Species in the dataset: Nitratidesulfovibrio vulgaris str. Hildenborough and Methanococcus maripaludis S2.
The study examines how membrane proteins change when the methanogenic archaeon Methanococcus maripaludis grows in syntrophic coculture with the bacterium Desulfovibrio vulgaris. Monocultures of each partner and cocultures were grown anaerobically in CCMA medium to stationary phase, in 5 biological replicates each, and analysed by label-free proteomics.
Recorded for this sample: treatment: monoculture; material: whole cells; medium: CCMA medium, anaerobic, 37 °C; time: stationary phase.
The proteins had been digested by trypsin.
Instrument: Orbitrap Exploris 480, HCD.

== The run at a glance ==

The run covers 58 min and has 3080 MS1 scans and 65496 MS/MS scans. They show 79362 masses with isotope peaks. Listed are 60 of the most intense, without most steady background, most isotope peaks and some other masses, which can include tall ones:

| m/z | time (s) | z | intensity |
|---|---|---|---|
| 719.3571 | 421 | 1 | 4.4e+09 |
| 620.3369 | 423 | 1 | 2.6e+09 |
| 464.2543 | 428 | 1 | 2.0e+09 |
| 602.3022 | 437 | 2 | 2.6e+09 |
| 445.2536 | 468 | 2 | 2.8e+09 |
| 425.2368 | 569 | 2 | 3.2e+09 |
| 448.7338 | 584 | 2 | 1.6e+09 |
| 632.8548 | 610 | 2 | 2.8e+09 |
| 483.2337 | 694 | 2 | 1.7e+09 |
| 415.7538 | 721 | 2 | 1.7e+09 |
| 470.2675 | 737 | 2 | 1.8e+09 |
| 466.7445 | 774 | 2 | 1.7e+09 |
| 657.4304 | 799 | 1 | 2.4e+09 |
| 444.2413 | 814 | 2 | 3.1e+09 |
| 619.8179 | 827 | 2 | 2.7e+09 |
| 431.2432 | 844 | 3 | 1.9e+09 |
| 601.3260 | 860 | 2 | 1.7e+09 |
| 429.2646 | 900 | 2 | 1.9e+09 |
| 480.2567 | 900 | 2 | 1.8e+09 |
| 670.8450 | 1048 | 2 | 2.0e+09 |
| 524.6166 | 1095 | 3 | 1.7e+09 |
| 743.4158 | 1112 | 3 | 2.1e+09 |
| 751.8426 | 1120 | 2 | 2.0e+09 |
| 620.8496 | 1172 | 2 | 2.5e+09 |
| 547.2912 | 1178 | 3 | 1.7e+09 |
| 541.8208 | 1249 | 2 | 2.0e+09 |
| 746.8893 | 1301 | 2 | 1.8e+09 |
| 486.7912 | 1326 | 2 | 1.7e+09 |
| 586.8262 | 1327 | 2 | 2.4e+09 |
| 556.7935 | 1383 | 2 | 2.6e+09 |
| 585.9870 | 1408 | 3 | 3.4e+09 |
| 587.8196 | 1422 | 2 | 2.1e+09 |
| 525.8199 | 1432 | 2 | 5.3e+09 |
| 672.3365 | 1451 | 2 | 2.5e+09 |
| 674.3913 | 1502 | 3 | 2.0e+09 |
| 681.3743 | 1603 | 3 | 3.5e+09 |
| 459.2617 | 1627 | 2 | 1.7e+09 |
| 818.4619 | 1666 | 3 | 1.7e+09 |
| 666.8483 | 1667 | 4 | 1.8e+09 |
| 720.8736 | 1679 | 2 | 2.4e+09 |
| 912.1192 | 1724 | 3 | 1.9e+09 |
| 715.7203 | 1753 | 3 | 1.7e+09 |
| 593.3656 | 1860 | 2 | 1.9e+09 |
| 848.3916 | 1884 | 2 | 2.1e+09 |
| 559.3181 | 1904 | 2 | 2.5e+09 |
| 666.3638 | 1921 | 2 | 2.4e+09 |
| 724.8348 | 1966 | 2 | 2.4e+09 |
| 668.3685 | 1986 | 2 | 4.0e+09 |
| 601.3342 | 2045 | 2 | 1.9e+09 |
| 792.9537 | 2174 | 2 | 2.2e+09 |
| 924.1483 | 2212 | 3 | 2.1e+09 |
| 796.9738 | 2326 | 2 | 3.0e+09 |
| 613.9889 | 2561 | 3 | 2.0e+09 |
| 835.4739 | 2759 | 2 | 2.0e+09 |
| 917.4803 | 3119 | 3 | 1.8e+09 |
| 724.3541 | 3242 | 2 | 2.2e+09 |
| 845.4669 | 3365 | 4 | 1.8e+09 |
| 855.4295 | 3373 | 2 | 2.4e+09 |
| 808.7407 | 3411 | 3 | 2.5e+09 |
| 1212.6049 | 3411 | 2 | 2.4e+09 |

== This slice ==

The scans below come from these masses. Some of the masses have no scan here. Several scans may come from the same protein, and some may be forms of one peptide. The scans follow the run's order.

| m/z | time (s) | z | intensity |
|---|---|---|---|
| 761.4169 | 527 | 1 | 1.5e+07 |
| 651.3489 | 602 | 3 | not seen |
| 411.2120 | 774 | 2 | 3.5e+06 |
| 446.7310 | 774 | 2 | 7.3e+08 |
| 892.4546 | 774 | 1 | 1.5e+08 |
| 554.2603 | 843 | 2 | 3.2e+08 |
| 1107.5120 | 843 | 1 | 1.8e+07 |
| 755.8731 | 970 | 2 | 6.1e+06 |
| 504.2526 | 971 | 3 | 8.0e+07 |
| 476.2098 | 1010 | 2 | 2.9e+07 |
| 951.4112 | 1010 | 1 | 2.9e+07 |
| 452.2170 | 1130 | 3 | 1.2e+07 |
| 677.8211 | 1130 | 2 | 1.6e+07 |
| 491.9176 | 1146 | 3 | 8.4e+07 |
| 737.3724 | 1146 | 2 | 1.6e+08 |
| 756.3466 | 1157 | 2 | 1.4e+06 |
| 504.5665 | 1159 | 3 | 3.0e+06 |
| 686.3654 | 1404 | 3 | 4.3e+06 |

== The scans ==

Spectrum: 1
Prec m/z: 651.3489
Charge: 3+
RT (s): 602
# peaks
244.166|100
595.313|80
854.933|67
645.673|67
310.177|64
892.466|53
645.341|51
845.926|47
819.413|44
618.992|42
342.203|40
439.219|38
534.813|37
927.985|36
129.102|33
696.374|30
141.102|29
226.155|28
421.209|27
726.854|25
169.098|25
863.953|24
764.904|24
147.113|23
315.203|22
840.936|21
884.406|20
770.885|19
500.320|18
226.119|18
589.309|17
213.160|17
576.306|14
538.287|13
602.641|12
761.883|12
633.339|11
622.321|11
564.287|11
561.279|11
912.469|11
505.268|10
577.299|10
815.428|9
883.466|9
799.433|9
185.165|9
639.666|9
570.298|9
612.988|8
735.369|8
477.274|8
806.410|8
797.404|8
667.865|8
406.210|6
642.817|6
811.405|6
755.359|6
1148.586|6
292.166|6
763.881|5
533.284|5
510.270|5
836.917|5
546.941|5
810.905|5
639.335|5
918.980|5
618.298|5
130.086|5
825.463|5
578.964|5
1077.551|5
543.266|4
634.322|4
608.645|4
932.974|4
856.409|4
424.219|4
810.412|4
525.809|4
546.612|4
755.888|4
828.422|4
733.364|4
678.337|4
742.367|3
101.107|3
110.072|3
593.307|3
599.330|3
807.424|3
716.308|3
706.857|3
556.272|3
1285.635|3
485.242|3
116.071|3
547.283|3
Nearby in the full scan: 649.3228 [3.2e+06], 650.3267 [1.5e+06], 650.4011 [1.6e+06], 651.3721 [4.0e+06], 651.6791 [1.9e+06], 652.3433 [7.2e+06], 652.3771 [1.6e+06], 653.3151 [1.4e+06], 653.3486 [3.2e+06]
Matched peaks: y1 147.113; y2 244.166; y3 315.203; y5 500.320; y8 799.433; y10(2+) 534.813; y11(2+) 599.330; y12(2+) 667.865; y13(2+) 696.374; y14(2+) 764.904; y15(2+) 815.428; y16(2+) 863.953; y16(3+) 576.306; y17(2+) 892.466; y17(3+) 595.313; y18(2+) 927.985; y18(3+) 618.992; b2 169.098; b3 226.119; b5 424.219; b6 561.279; b7 618.298; b8 755.359; b9 884.406; b11(2+) 577.299; b14(2+) 726.854; b16(2+) 819.413; b17(2+) 854.933; y1-H2O 129.102; y1-NH3 130.086; y2-H2O 226.155; y10-H2O(2+) 525.809; y17-H2O(2+) 883.466; y18-H2O(2+) 918.980; b5-H2O 406.210; b6-H2O 543.266; b16-H2O(2+) 810.412; b16-NH3(2+) 810.905; b17-H2O(2+) 845.926; a2 141.102; a6 533.284; a9 856.409; prec-H2O(3+) 645.341; prec-NH3(3+) 645.673; internal PSDGKA 556.272; imm K 101.107; imm H 110.072; b16-NH3(2+) 13C 811.405
Call: PAGPTHGHEIRPSDGKAPK
Chance of being right: 0.90
Alternatives: none close
Source protein: H(2)/formate:CoB-CoM heterodisulfide,ferredoxin reductase subunit A (hdrA, Q6LWL2)

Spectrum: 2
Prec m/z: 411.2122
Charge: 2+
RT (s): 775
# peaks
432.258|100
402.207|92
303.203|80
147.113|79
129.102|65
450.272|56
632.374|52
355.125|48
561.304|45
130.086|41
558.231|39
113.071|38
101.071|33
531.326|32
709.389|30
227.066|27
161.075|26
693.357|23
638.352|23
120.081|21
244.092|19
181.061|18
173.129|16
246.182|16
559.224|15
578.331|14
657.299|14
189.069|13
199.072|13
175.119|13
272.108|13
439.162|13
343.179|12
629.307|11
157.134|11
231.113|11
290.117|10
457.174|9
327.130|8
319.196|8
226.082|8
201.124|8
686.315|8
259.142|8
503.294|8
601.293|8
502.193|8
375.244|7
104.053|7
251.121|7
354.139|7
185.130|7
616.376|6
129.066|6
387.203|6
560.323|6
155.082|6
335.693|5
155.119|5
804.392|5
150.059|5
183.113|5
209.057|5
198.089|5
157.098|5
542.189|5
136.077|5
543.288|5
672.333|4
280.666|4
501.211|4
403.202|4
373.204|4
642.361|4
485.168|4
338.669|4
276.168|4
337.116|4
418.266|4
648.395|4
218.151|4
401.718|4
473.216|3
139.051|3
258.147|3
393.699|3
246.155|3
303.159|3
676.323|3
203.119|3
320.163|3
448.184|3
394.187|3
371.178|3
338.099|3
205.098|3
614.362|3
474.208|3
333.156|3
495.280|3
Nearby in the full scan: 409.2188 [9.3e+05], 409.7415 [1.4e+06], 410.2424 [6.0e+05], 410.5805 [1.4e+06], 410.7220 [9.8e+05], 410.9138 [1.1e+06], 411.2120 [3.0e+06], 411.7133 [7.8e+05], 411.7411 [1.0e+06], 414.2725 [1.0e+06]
Matched peaks: y1 147.113; y2 246.182; y3 303.203; y4 450.272; y5 578.331; y6 693.357; b2 244.092; y1-H2O 129.102; y1-NH3 130.086; y4-H2O 432.258; y5-NH3 561.304; y6-NH3(2+) 338.669; b2-H2O 226.082; b2-NH3 227.066; b3-H2O 354.139; b3-NH3 355.125; b4-H2O 501.211; b4-NH3 502.193; b5-H2O 558.231; b6-H2O 657.299; a1 101.071; prec-H2O(2+) 402.207; internal GV 157.098; internal FG 205.098; internal QFG 333.156; internal DQFG 448.184; imm F 120.081
Call: QDQFGVK
Chance of being right: 0.99
Alternatives: none close
Source protein: H(2)/formate:CoB-CoM heterodisulfide,ferredoxin reductase subunit A (hdrA, Q6LWL2)

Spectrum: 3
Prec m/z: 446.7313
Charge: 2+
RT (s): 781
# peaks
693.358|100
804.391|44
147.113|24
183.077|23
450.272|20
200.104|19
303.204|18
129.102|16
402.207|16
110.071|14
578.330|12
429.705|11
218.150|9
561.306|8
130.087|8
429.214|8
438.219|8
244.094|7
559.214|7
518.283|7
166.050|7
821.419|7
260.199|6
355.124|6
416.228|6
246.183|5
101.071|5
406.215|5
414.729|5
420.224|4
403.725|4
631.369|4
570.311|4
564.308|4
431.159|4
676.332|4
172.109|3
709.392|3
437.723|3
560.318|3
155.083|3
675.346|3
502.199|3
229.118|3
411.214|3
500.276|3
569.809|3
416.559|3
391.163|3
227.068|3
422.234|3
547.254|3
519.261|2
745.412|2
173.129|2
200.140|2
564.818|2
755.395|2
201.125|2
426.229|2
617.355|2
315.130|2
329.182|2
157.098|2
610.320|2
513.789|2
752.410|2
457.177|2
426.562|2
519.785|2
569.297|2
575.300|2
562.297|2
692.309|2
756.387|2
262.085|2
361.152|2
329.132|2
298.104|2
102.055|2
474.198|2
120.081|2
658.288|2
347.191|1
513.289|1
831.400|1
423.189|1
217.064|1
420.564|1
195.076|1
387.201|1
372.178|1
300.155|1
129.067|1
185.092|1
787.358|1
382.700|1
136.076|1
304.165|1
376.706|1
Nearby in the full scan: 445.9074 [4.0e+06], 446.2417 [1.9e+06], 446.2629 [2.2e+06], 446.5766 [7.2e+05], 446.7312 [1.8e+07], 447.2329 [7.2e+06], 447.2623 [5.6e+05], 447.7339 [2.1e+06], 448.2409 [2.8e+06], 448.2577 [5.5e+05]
Against scan 2, this peptide measures about 71.04 Da heavier. The two peak together, so the shorter may have broken off the longer in the ion source. The peaks in common include scan 2's y1, y2, y3, y4, y5 and y6. Shifted by that mass: that scan's b2 to 315.130 (b3 here).
Matched peaks: y1 147.113; y2 246.183; y3 303.204; y4 450.272; y5 578.330; y6 693.358; y7 821.419; y7(2+) 411.214; b2 200.104; b3 315.130; y1-H2O 129.102; y1-NH3 130.087; y5-NH3 561.306; y6-H2O 675.346; y6-NH3 676.332; y7-NH3 804.391; y7-H2O(2+) 402.207; b2-NH3 183.077; b3-NH3 298.104; a2 172.109; prec-H2O(2+) 437.723; prec-NH3(2+) 438.219; internal GV 157.098; internal QD 244.094; internal FGV 304.165; internal DQF 391.163; imm Q 101.071; imm F 120.081
Call: AQDQFGVK
Chance of being right: 0.99
Alternatives: none close
Source protein: H(2)/formate:CoB-CoM heterodisulfide,ferredoxin reductase subunit A (hdrA, Q6LWL2)

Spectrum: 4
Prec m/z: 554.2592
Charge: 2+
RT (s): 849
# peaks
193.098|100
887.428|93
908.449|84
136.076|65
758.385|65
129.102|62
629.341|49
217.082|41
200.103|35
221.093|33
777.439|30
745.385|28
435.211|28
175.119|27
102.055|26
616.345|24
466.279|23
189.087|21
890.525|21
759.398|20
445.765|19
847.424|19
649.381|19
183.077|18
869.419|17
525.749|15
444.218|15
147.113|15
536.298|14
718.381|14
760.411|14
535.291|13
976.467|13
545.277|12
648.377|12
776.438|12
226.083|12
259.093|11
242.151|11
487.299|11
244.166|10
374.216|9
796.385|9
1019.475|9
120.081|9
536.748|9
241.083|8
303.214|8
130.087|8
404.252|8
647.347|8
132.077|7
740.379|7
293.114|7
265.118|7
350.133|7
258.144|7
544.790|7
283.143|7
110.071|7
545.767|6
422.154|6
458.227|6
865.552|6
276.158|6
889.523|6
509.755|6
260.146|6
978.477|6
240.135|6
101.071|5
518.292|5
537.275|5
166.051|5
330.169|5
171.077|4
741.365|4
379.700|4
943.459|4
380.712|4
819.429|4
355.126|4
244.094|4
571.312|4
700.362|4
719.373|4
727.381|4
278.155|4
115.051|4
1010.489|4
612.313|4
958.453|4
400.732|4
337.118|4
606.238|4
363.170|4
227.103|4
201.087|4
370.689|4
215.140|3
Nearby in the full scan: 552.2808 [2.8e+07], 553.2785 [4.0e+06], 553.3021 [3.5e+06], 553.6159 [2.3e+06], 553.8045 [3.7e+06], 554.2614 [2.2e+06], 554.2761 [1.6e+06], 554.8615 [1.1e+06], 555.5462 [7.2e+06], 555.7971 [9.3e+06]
Matched peaks: y1 175.119; y2 303.214; y3 466.279; y4 629.341; y5 758.385; y5(2+) 379.700; y6 887.428; y6(2+) 444.218; y7(2+) 525.749; b2 221.093; b3 350.133; y4-NH3 612.313; y5-H2O 740.379; y5-NH3 741.365; y5-H2O(2+) 370.689; y6-H2O 869.419; y6-H2O(2+) 435.211; a2 193.098; internal YEE 422.154; imm E 102.055; imm Y 136.076
Call: GYEEYYKR
Chance of being right: 0.99
Alternatives: none close
Source protein: H(2)/formate:CoB-CoM heterodisulfide,ferredoxin reductase subunit A (hdrA, Q6LWL2)

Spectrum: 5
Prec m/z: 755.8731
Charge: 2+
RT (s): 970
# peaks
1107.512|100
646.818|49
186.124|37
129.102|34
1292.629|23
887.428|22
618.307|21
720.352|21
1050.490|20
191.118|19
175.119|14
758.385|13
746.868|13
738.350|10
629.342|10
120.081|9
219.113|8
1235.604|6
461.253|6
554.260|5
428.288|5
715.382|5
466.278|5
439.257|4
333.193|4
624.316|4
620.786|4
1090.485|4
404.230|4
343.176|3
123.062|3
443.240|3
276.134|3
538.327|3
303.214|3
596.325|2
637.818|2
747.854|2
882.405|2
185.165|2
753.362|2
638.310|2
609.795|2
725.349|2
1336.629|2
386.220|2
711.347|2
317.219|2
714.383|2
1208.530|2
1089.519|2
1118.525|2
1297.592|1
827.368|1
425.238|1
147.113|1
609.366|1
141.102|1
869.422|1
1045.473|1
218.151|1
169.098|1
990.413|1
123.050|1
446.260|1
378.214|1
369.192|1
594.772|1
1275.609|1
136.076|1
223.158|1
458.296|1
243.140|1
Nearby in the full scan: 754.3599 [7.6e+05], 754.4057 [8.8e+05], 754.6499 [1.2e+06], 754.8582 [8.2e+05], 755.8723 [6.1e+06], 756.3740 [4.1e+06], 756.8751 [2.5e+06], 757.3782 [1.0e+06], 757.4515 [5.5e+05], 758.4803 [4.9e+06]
Against scan 4, this peptide measures about 403.23 Da heavier. The peaks in common include scan 4's y1, y2, y3, y4, y5 and y6. Shifted by that mass: scan 4's b2 to 624.316 (b6 here), b3 to 753.362 (b7 here).
Matched peaks: y1 175.119; y2 303.214; y3 466.278; y4 629.342; y5 758.385; y6 887.428; y7 1050.490; y8 1107.512; y8(2+) 554.260; y9 1235.604; y9(2+) 618.307; y10 1292.629; y10(2+) 646.818; y11(2+) 720.352; b2 219.113; b3 276.134; b4 404.230; b5 461.253; b6 624.316; b7 753.362; b8 882.405; b9 1045.473; b10 1208.530; b11 1336.629; y6-H2O 869.422; y8-NH3 1090.485; y9-NH3(2+) 609.795; y10-NH3 1275.609; y10-H2O(2+) 637.818; y10-NH3(2+) 638.310; y11-H2O(2+) 711.347; b4-H2O 386.220; b5-H2O 443.240; a2 191.118; prec-H2O(2+) 746.868; internal GK 186.124; internal FGK 333.193; imm F 120.081; imm Y 136.076
Call: AFGKGYEEYYKR
Chance of being right: 0.99
Alternatives: none close
Source protein: H(2)/formate:CoB-CoM heterodisulfide,ferredoxin reductase subunit A (hdrA, Q6LWL2)

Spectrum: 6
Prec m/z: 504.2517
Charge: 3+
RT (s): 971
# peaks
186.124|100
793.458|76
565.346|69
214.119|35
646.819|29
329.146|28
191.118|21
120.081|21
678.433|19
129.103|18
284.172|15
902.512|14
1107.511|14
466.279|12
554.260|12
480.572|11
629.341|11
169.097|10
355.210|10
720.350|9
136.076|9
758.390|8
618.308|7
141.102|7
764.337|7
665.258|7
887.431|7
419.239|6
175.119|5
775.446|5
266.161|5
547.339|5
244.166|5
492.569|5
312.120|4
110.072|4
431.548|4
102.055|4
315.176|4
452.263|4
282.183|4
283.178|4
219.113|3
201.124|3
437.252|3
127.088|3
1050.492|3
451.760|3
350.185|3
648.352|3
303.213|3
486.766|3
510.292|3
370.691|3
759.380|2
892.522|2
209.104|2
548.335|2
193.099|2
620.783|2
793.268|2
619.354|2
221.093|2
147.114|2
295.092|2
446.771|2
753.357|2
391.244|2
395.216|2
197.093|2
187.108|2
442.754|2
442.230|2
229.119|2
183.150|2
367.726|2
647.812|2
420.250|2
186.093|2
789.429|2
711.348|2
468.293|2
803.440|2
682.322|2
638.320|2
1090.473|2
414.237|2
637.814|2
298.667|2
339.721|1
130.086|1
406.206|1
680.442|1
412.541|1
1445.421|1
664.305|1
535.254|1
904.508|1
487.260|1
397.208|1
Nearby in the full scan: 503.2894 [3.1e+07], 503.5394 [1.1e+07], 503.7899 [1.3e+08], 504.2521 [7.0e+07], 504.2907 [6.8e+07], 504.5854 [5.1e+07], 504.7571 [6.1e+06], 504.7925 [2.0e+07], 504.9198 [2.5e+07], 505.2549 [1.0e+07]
The same neutral mass as scan 5, at another charge and at about the same time. Shared peaks include that scan's y5, y6, y7, y8, y8(2+), y9(2+), y10(2+) and y11(2+).
Matched peaks: y1 175.119; y2 303.213; y3 466.279; y4 629.341; y4(2+) 315.176; y5 758.390; y6 887.431; y7 1050.492; y8 1107.511; y8(2+) 554.260; y9(2+) 618.308; y9(3+) 412.541; y10(2+) 646.819; y10(3+) 431.548; y11(2+) 720.350; y11(3+) 480.572; b2 219.113; b7 753.357; y5-H2O(2+) 370.691; y10-H2O(2+) 637.814; y11-H2O(2+) 711.348; a2 191.118; internal GKGY 406.206; imm E 102.055; imm F 120.081; imm Y 136.076; y10-H2O(2+) 13C 638.320
Call: AFGKGYEEYYKR
Chance of being right: 0.99
Alternatives: none close
Source protein: H(2)/formate:CoB-CoM heterodisulfide,ferredoxin reductase subunit A (hdrA, Q6LWL2)
Probably co-isolated: NVDIPIAHK [z=2] - y1 147.114; b2 214.119; y2 284.172; b3 329.146; y3 355.210; b4 442.230; y4 468.293; y5 565.346; y6 678.433; y7 793.458; y8 892.522

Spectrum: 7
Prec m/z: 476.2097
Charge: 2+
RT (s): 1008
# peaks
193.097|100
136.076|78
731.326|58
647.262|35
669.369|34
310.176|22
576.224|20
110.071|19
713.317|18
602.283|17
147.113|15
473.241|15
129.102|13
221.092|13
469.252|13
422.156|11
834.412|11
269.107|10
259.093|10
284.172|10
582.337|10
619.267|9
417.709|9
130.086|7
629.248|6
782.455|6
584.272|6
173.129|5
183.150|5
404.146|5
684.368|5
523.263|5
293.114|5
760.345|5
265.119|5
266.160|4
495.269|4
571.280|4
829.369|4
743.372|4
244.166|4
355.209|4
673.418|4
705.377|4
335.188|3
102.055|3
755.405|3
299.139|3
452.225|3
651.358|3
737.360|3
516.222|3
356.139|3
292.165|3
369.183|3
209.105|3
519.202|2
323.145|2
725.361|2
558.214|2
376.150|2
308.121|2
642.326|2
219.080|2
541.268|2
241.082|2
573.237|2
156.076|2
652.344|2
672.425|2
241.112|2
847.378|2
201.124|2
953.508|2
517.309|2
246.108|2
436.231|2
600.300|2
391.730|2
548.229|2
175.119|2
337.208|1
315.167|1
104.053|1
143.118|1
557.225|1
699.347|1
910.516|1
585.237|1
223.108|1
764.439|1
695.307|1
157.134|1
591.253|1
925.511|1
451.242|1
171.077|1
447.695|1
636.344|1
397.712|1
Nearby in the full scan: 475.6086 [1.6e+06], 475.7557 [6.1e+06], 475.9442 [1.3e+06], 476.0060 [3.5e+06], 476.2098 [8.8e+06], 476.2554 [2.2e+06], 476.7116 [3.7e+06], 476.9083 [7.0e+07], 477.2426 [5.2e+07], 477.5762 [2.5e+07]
Relative to scan 4, the neutral mass is about 156.10 Da lighter. Recurring here: that scan's b2. Shifted by that mass: that scan's y2 to 147.113 (y1 here), y3 to 310.176 (y2 here), y4 to 473.241 (y3 here), y5 to 602.283 (y4 here), y6 to 731.326 (y5 here).
Matched peaks: y1 147.113; y2 310.176; y3 473.241; y4 602.283; y5 731.326; y6(2+) 447.695; b2 221.092; y1-H2O 129.102; y1-NH3 130.086; y2-H2O 292.165; y4-H2O 584.272; y5-H2O 713.317; a2 193.097; internal EE-H2O 241.082; internal EE 259.093; internal YE-CO 265.119; internal YE 293.114; internal YEE-H2O 404.146; internal YEE 422.156; imm E 102.055; imm Y 136.076
Call: GYEEYYK
Chance of being right: 0.99
Alternatives: none close
Source protein: H(2)/formate:CoB-CoM heterodisulfide,ferredoxin reductase subunit A (hdrA, Q6LWL2)

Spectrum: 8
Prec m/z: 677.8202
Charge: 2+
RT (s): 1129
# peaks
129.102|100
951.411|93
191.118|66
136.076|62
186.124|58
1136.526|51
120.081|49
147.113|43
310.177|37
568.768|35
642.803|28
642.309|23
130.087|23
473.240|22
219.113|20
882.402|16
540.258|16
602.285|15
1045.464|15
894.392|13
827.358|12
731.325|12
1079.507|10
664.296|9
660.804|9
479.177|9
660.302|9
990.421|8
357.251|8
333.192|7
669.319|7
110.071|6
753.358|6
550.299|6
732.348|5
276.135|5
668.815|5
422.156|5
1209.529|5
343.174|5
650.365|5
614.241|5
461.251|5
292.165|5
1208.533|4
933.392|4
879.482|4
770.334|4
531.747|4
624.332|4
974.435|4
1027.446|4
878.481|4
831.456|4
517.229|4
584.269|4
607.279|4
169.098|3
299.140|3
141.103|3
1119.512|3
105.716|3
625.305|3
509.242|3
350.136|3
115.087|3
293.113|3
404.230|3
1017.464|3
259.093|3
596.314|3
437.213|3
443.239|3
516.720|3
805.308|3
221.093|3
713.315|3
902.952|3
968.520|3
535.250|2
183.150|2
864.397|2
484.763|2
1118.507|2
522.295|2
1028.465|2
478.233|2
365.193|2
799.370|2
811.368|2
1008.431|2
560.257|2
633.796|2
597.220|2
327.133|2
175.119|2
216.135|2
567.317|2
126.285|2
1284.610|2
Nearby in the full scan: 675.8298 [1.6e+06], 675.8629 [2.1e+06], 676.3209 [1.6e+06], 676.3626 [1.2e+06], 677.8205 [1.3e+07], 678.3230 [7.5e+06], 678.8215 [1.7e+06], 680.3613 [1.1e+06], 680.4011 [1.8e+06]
Against scan 5, the neutral mass is about 156.11 Da lighter. The peaks in common include that scan's b2, b3, b4, b5, b7, b8, b9 and b10. Shifted by that mass: that scan's y2 to 147.113 (y1 here), y3 to 310.177 (y2 here), y4 to 473.240 (y3 here), y5 to 602.285 (y4 here), y6 to 731.325 (y5 here).
Matched peaks: y1 147.113; y2 310.177; y3 473.240; y4 602.285; y5 731.325; y6 894.392; y7 951.411; y8 1079.507; y8(2+) 540.258; y9 1136.526; y9(2+) 568.768; b2 219.113; b3 276.135; b4 404.230; b5 461.251; b7 753.358; b8 882.402; b9 1045.464; b10 1208.533; y1-H2O 129.102; y1-NH3 130.087; y2-H2O 292.165; y4-H2O 584.269; y5-H2O 713.315; y8-NH3(2+) 531.747; y9-H2O 1118.507; y9-NH3(2+) 560.257; b5-H2O 443.239; b8-H2O 864.397; b9-H2O 1027.446; a2 191.118; a9 1017.464; prec-H2O(2+) 668.815; internal GK 186.124; internal GY 221.093; internal EE 259.093; internal YE 293.113; internal YY-CO 299.140; internal YY 327.133; internal FGK 333.192; internal GYE 350.136; internal YEE 422.156; internal KGYE 478.233; internal GYEE 479.177; imm F 120.081; imm Y 136.076; prec-H2O(2+) 13C 669.319; y9-H2O 13C 1119.512; b10 13C 1209.529
Call: AFGKGYEEYYK
Chance of being right: 0.99
Alternatives: none close
Source protein: H(2)/formate:CoB-CoM heterodisulfide,ferredoxin reductase subunit A (hdrA, Q6LWL2)

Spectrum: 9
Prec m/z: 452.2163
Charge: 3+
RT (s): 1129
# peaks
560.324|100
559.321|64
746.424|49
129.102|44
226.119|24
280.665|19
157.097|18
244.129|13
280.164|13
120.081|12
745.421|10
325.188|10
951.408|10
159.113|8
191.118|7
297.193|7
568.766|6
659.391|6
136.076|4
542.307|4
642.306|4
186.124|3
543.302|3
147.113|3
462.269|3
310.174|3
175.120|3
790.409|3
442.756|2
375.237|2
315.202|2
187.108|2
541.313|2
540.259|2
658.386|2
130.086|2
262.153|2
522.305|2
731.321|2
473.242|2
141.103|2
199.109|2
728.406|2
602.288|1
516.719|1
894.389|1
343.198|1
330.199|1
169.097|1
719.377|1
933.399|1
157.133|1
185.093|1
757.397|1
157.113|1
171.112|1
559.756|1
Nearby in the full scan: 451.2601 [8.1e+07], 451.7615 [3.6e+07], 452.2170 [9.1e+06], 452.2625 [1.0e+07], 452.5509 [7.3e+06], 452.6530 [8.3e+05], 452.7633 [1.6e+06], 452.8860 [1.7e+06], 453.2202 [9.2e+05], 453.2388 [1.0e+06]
Same neutral mass as scan 8, in a different charge state and at about the same time. The peaks in common include scan 8's y2, y3, y4, y5, y6, y7, y8(2+) and y9(2+).
Matched peaks: y1 147.113; y2 310.174; y3 473.242; y4 602.288; y5 731.321; y6 894.389; y7 951.408; y8(2+) 540.259; y9(2+) 568.766; y10(2+) 642.306; y1-H2O 129.102; y1-NH3 130.086; y7-H2O 933.399; y9-H2O(2+) 559.756; a2 191.118; imm F 120.081; imm Y 136.076
Call: AFGKGYEEYYK
Chance of being right: 0.90
Alternatives: none close
Source protein: H(2)/formate:CoB-CoM heterodisulfide,ferredoxin reductase subunit A (hdrA, Q6LWL2)
Probably co-isolated: GVSVPSISR [z=2] - b2 157.097; y1 175.120; b3 244.129; y2 262.153; b4 343.198; y3 375.237; y4 462.269; y5 559.321; y6 658.386; y7 745.421

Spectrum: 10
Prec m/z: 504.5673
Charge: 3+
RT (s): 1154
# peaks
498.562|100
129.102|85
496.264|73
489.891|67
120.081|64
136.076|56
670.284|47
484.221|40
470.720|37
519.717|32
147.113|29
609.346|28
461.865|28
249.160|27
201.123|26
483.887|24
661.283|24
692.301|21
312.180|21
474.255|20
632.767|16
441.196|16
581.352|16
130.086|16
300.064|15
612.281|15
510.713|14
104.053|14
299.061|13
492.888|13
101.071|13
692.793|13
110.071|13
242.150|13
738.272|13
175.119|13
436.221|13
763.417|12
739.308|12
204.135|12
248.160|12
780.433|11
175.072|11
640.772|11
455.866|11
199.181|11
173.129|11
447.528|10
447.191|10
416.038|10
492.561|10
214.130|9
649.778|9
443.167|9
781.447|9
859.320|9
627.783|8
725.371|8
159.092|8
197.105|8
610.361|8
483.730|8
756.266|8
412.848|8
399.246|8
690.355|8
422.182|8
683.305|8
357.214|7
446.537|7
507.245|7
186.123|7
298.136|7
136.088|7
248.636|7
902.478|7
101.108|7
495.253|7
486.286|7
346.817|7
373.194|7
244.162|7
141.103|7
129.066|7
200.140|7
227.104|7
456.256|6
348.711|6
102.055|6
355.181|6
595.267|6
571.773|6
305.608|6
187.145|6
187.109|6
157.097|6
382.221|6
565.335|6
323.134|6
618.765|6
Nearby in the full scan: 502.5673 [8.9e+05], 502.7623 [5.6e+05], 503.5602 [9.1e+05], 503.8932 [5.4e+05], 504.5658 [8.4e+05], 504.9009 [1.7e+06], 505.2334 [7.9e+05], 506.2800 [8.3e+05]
Matched peaks: y1 147.113; y2 248.160; y4 474.255; y6 756.266; y11(2+) 649.778; b2 214.130; b4 382.221; b5 496.264; b5(2+) 248.636; b6 609.346; b9(2+) 519.717; b11(2+) 632.767; y1-H2O 129.102; y1-NH3 130.086; y6-H2O 738.272; y7-H2O(2+) 443.167; y11-H2O(2+) 640.772; b2-NH3 197.105; b9-H2O(2+) 510.713; a6 581.352; prec-H2O(3+) 498.562; imm K 101.108; imm E 102.055; imm F 120.081
Call: GRPANIFEDPETK with a calcium ion in place of two protons (+37.947 Da); the site is not settled
Chance of being right: 0.90
Alternatives: none close
Source protein: H(2)/formate:CoB-CoM heterodisulfide,ferredoxin reductase subunit A (hdrA, Q6LWL2)

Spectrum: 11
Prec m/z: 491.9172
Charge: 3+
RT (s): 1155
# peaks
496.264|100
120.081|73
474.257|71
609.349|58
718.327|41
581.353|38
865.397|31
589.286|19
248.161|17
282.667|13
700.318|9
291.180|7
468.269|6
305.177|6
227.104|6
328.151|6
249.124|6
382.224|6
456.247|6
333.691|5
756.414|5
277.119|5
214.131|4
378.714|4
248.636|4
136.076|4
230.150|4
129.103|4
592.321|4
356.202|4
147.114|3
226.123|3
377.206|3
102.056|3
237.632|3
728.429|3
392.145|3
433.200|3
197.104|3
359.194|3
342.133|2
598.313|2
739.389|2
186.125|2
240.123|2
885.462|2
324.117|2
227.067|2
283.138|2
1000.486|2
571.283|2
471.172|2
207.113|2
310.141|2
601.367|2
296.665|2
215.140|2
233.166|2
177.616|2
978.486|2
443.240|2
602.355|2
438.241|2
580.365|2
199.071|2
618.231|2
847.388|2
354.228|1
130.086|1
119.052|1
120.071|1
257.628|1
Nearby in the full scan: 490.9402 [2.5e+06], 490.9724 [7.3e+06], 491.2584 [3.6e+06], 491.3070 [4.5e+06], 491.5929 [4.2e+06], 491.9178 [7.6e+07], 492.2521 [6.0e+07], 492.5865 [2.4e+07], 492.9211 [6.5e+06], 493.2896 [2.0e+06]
Relative to scan 10, the neutral mass is about 37.95 Da lighter. Shared peaks include scan 10's b2, b4, b5, b5(2+), b6, y1, y2 and y4. Shifted by that mass: that scan's y6 to 718.327.
Matched peaks: y1 147.114; y2 248.161; y3 377.206; y4 474.257; y4(2+) 237.632; y5 589.286; y6 718.327; y7 865.397; y7(2+) 433.200; y8 978.486; b2 214.131; b4 382.224; b5 496.264; b5(2+) 248.636; b6 609.349; b6(2+) 305.177; b7 756.414; b7(2+) 378.714; b8 885.462; b8(2+) 443.240; b9 1000.486; y1-H2O 129.103; y1-NH3 130.086; y2-H2O 230.150; y3-H2O 359.194; y4-H2O 456.247; y5-H2O 571.283; y6-H2O 700.318; y7-H2O 847.388; b2-NH3 197.104; b5-NH3(2+) 240.123; b6-NH3 592.321; b6-NH3(2+) 296.665; b7-NH3 739.389; a4 354.228; a5 468.269; a6 581.353; internal PE 227.104; internal FE-CO 249.124; internal FE 277.119; internal PET-H2O 310.141; internal PET 328.151; internal EDP 342.133; internal FED 392.145; internal EDPE 471.172; imm E 102.056; imm F 120.081
Call: GRPANIFEDPETK
Chance of being right: 0.99
Alternatives: none close
Source protein: H(2)/formate:CoB-CoM heterodisulfide,ferredoxin reductase subunit A (hdrA, Q6LWL2)

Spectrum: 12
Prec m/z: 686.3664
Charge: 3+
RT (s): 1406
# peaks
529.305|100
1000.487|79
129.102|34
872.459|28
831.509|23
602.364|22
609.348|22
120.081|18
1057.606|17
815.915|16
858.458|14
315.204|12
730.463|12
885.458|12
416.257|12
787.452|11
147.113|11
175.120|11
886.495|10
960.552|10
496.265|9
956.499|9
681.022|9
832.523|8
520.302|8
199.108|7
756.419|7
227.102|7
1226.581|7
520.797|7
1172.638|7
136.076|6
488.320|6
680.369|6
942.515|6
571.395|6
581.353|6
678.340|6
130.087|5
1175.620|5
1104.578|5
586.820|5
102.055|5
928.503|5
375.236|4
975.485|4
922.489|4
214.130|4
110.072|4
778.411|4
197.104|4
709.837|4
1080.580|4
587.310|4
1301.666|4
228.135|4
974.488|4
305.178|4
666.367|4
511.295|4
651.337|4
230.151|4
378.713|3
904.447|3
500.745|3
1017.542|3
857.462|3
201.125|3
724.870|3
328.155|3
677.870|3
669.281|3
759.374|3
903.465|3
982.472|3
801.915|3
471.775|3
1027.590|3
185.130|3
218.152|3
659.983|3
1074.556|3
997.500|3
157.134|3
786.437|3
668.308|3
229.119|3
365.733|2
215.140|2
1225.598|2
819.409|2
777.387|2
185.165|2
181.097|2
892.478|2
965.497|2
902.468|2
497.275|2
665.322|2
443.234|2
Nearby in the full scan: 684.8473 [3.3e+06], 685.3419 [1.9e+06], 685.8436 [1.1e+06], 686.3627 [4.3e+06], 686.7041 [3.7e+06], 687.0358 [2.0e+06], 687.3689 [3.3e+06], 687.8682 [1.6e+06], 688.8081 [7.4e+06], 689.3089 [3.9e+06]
Compared with scan 11, the neutral mass is about 583.35 Da heavier. The peaks in common include that scan's b5, b6, b6(2+), b7, b7(2+), b8, b8(2+) and b9. Shifted by that mass, divided by the ion's charge: that scan's y1 to 730.463 (y6 here), y2 to 831.509 (y7 here), y3 to 960.552 (y8 here), y4 to 1057.606 (y9 here), y4(2+) to 529.305 (y9(2+) here).
Matched peaks: y1 175.120; y3 375.236; y4 488.320; y5 602.364; y6 730.463; y6(2+) 365.733; y7 831.509; y7(2+) 416.257; y8 960.552; y9 1057.606; y9(2+) 529.305; y10 1172.638; y10(2+) 586.820; y11 1301.666; y11(2+) 651.337; y12(2+) 724.870; y16(2+) 922.489; b2 214.130; b5 496.265; b6 609.348; b6(2+) 305.178; b7 756.419; b7(2+) 378.713; b8 885.458; b8(2+) 443.234; b9 1000.487; b9(2+) 500.745; b11 1226.581; y8-H2O(2+) 471.775; y9-H2O(2+) 520.302; y9-NH3(2+) 520.797; b2-NH3 197.104; b9-H2O 982.472; a6 581.353; a8 857.462; prec-H2O(3+) 680.369; internal PE-CO 199.108; internal TV 201.125; internal LT 215.140; internal PE 227.102; internal NI 228.135; internal TK 230.151; imm E 102.055; imm F 120.081
Call: GRPANIFEDPETKNLTVR
Chance of being right: 0.99
Alternatives: none close
Source protein: H(2)/formate:CoB-CoM heterodisulfide,ferredoxin reductase subunit A (hdrA, Q6LWL2)

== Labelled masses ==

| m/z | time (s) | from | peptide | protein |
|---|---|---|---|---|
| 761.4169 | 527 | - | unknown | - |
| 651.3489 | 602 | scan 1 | PAGPTHGHEIRPSDGKAPK | hdrA |
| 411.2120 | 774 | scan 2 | QDQFGVK | hdrA |
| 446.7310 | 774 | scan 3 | AQDQFGVK | hdrA |
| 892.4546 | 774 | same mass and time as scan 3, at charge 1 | AQDQFGVK | hdrA |
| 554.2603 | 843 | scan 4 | GYEEYYKR | hdrA |
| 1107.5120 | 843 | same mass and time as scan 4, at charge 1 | GYEEYYKR | hdrA |
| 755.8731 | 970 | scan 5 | AFGKGYEEYYKR | hdrA |
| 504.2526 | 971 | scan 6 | AFGKGYEEYYKR | hdrA |
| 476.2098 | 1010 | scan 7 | GYEEYYK | hdrA |
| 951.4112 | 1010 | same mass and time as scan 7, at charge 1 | GYEEYYK | hdrA |
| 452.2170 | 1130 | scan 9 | AFGKGYEEYYK | hdrA |
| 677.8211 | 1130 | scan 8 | AFGKGYEEYYK | hdrA |
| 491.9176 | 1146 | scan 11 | GRPANIFEDPETK | hdrA |
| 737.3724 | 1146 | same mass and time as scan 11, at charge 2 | GRPANIFEDPETK | hdrA |
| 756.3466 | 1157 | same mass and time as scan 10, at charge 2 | GRPANIFEDPETK + a calcium ion in place of two protons (+37.947 Da) (site open) | hdrA |
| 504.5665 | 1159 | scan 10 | GRPANIFEDPETK and a calcium ion in place of two protons (+37.947 Da), position not fixed by the fragments | hdrA |
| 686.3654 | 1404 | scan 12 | GRPANIFEDPETKNLTVR | hdrA |

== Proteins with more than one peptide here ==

- Scans 1, 2, 3, 4, 5, 6, 7, 8, 9, 10, 11 and 12: 9 peptides of H(2)/formate:CoB-CoM heterodisulfide,ferredoxin reductase subunit A (hdrA, Q6LWL2). These scans cover residues 361-379, 432-451 and 455-472 of its 658 residues.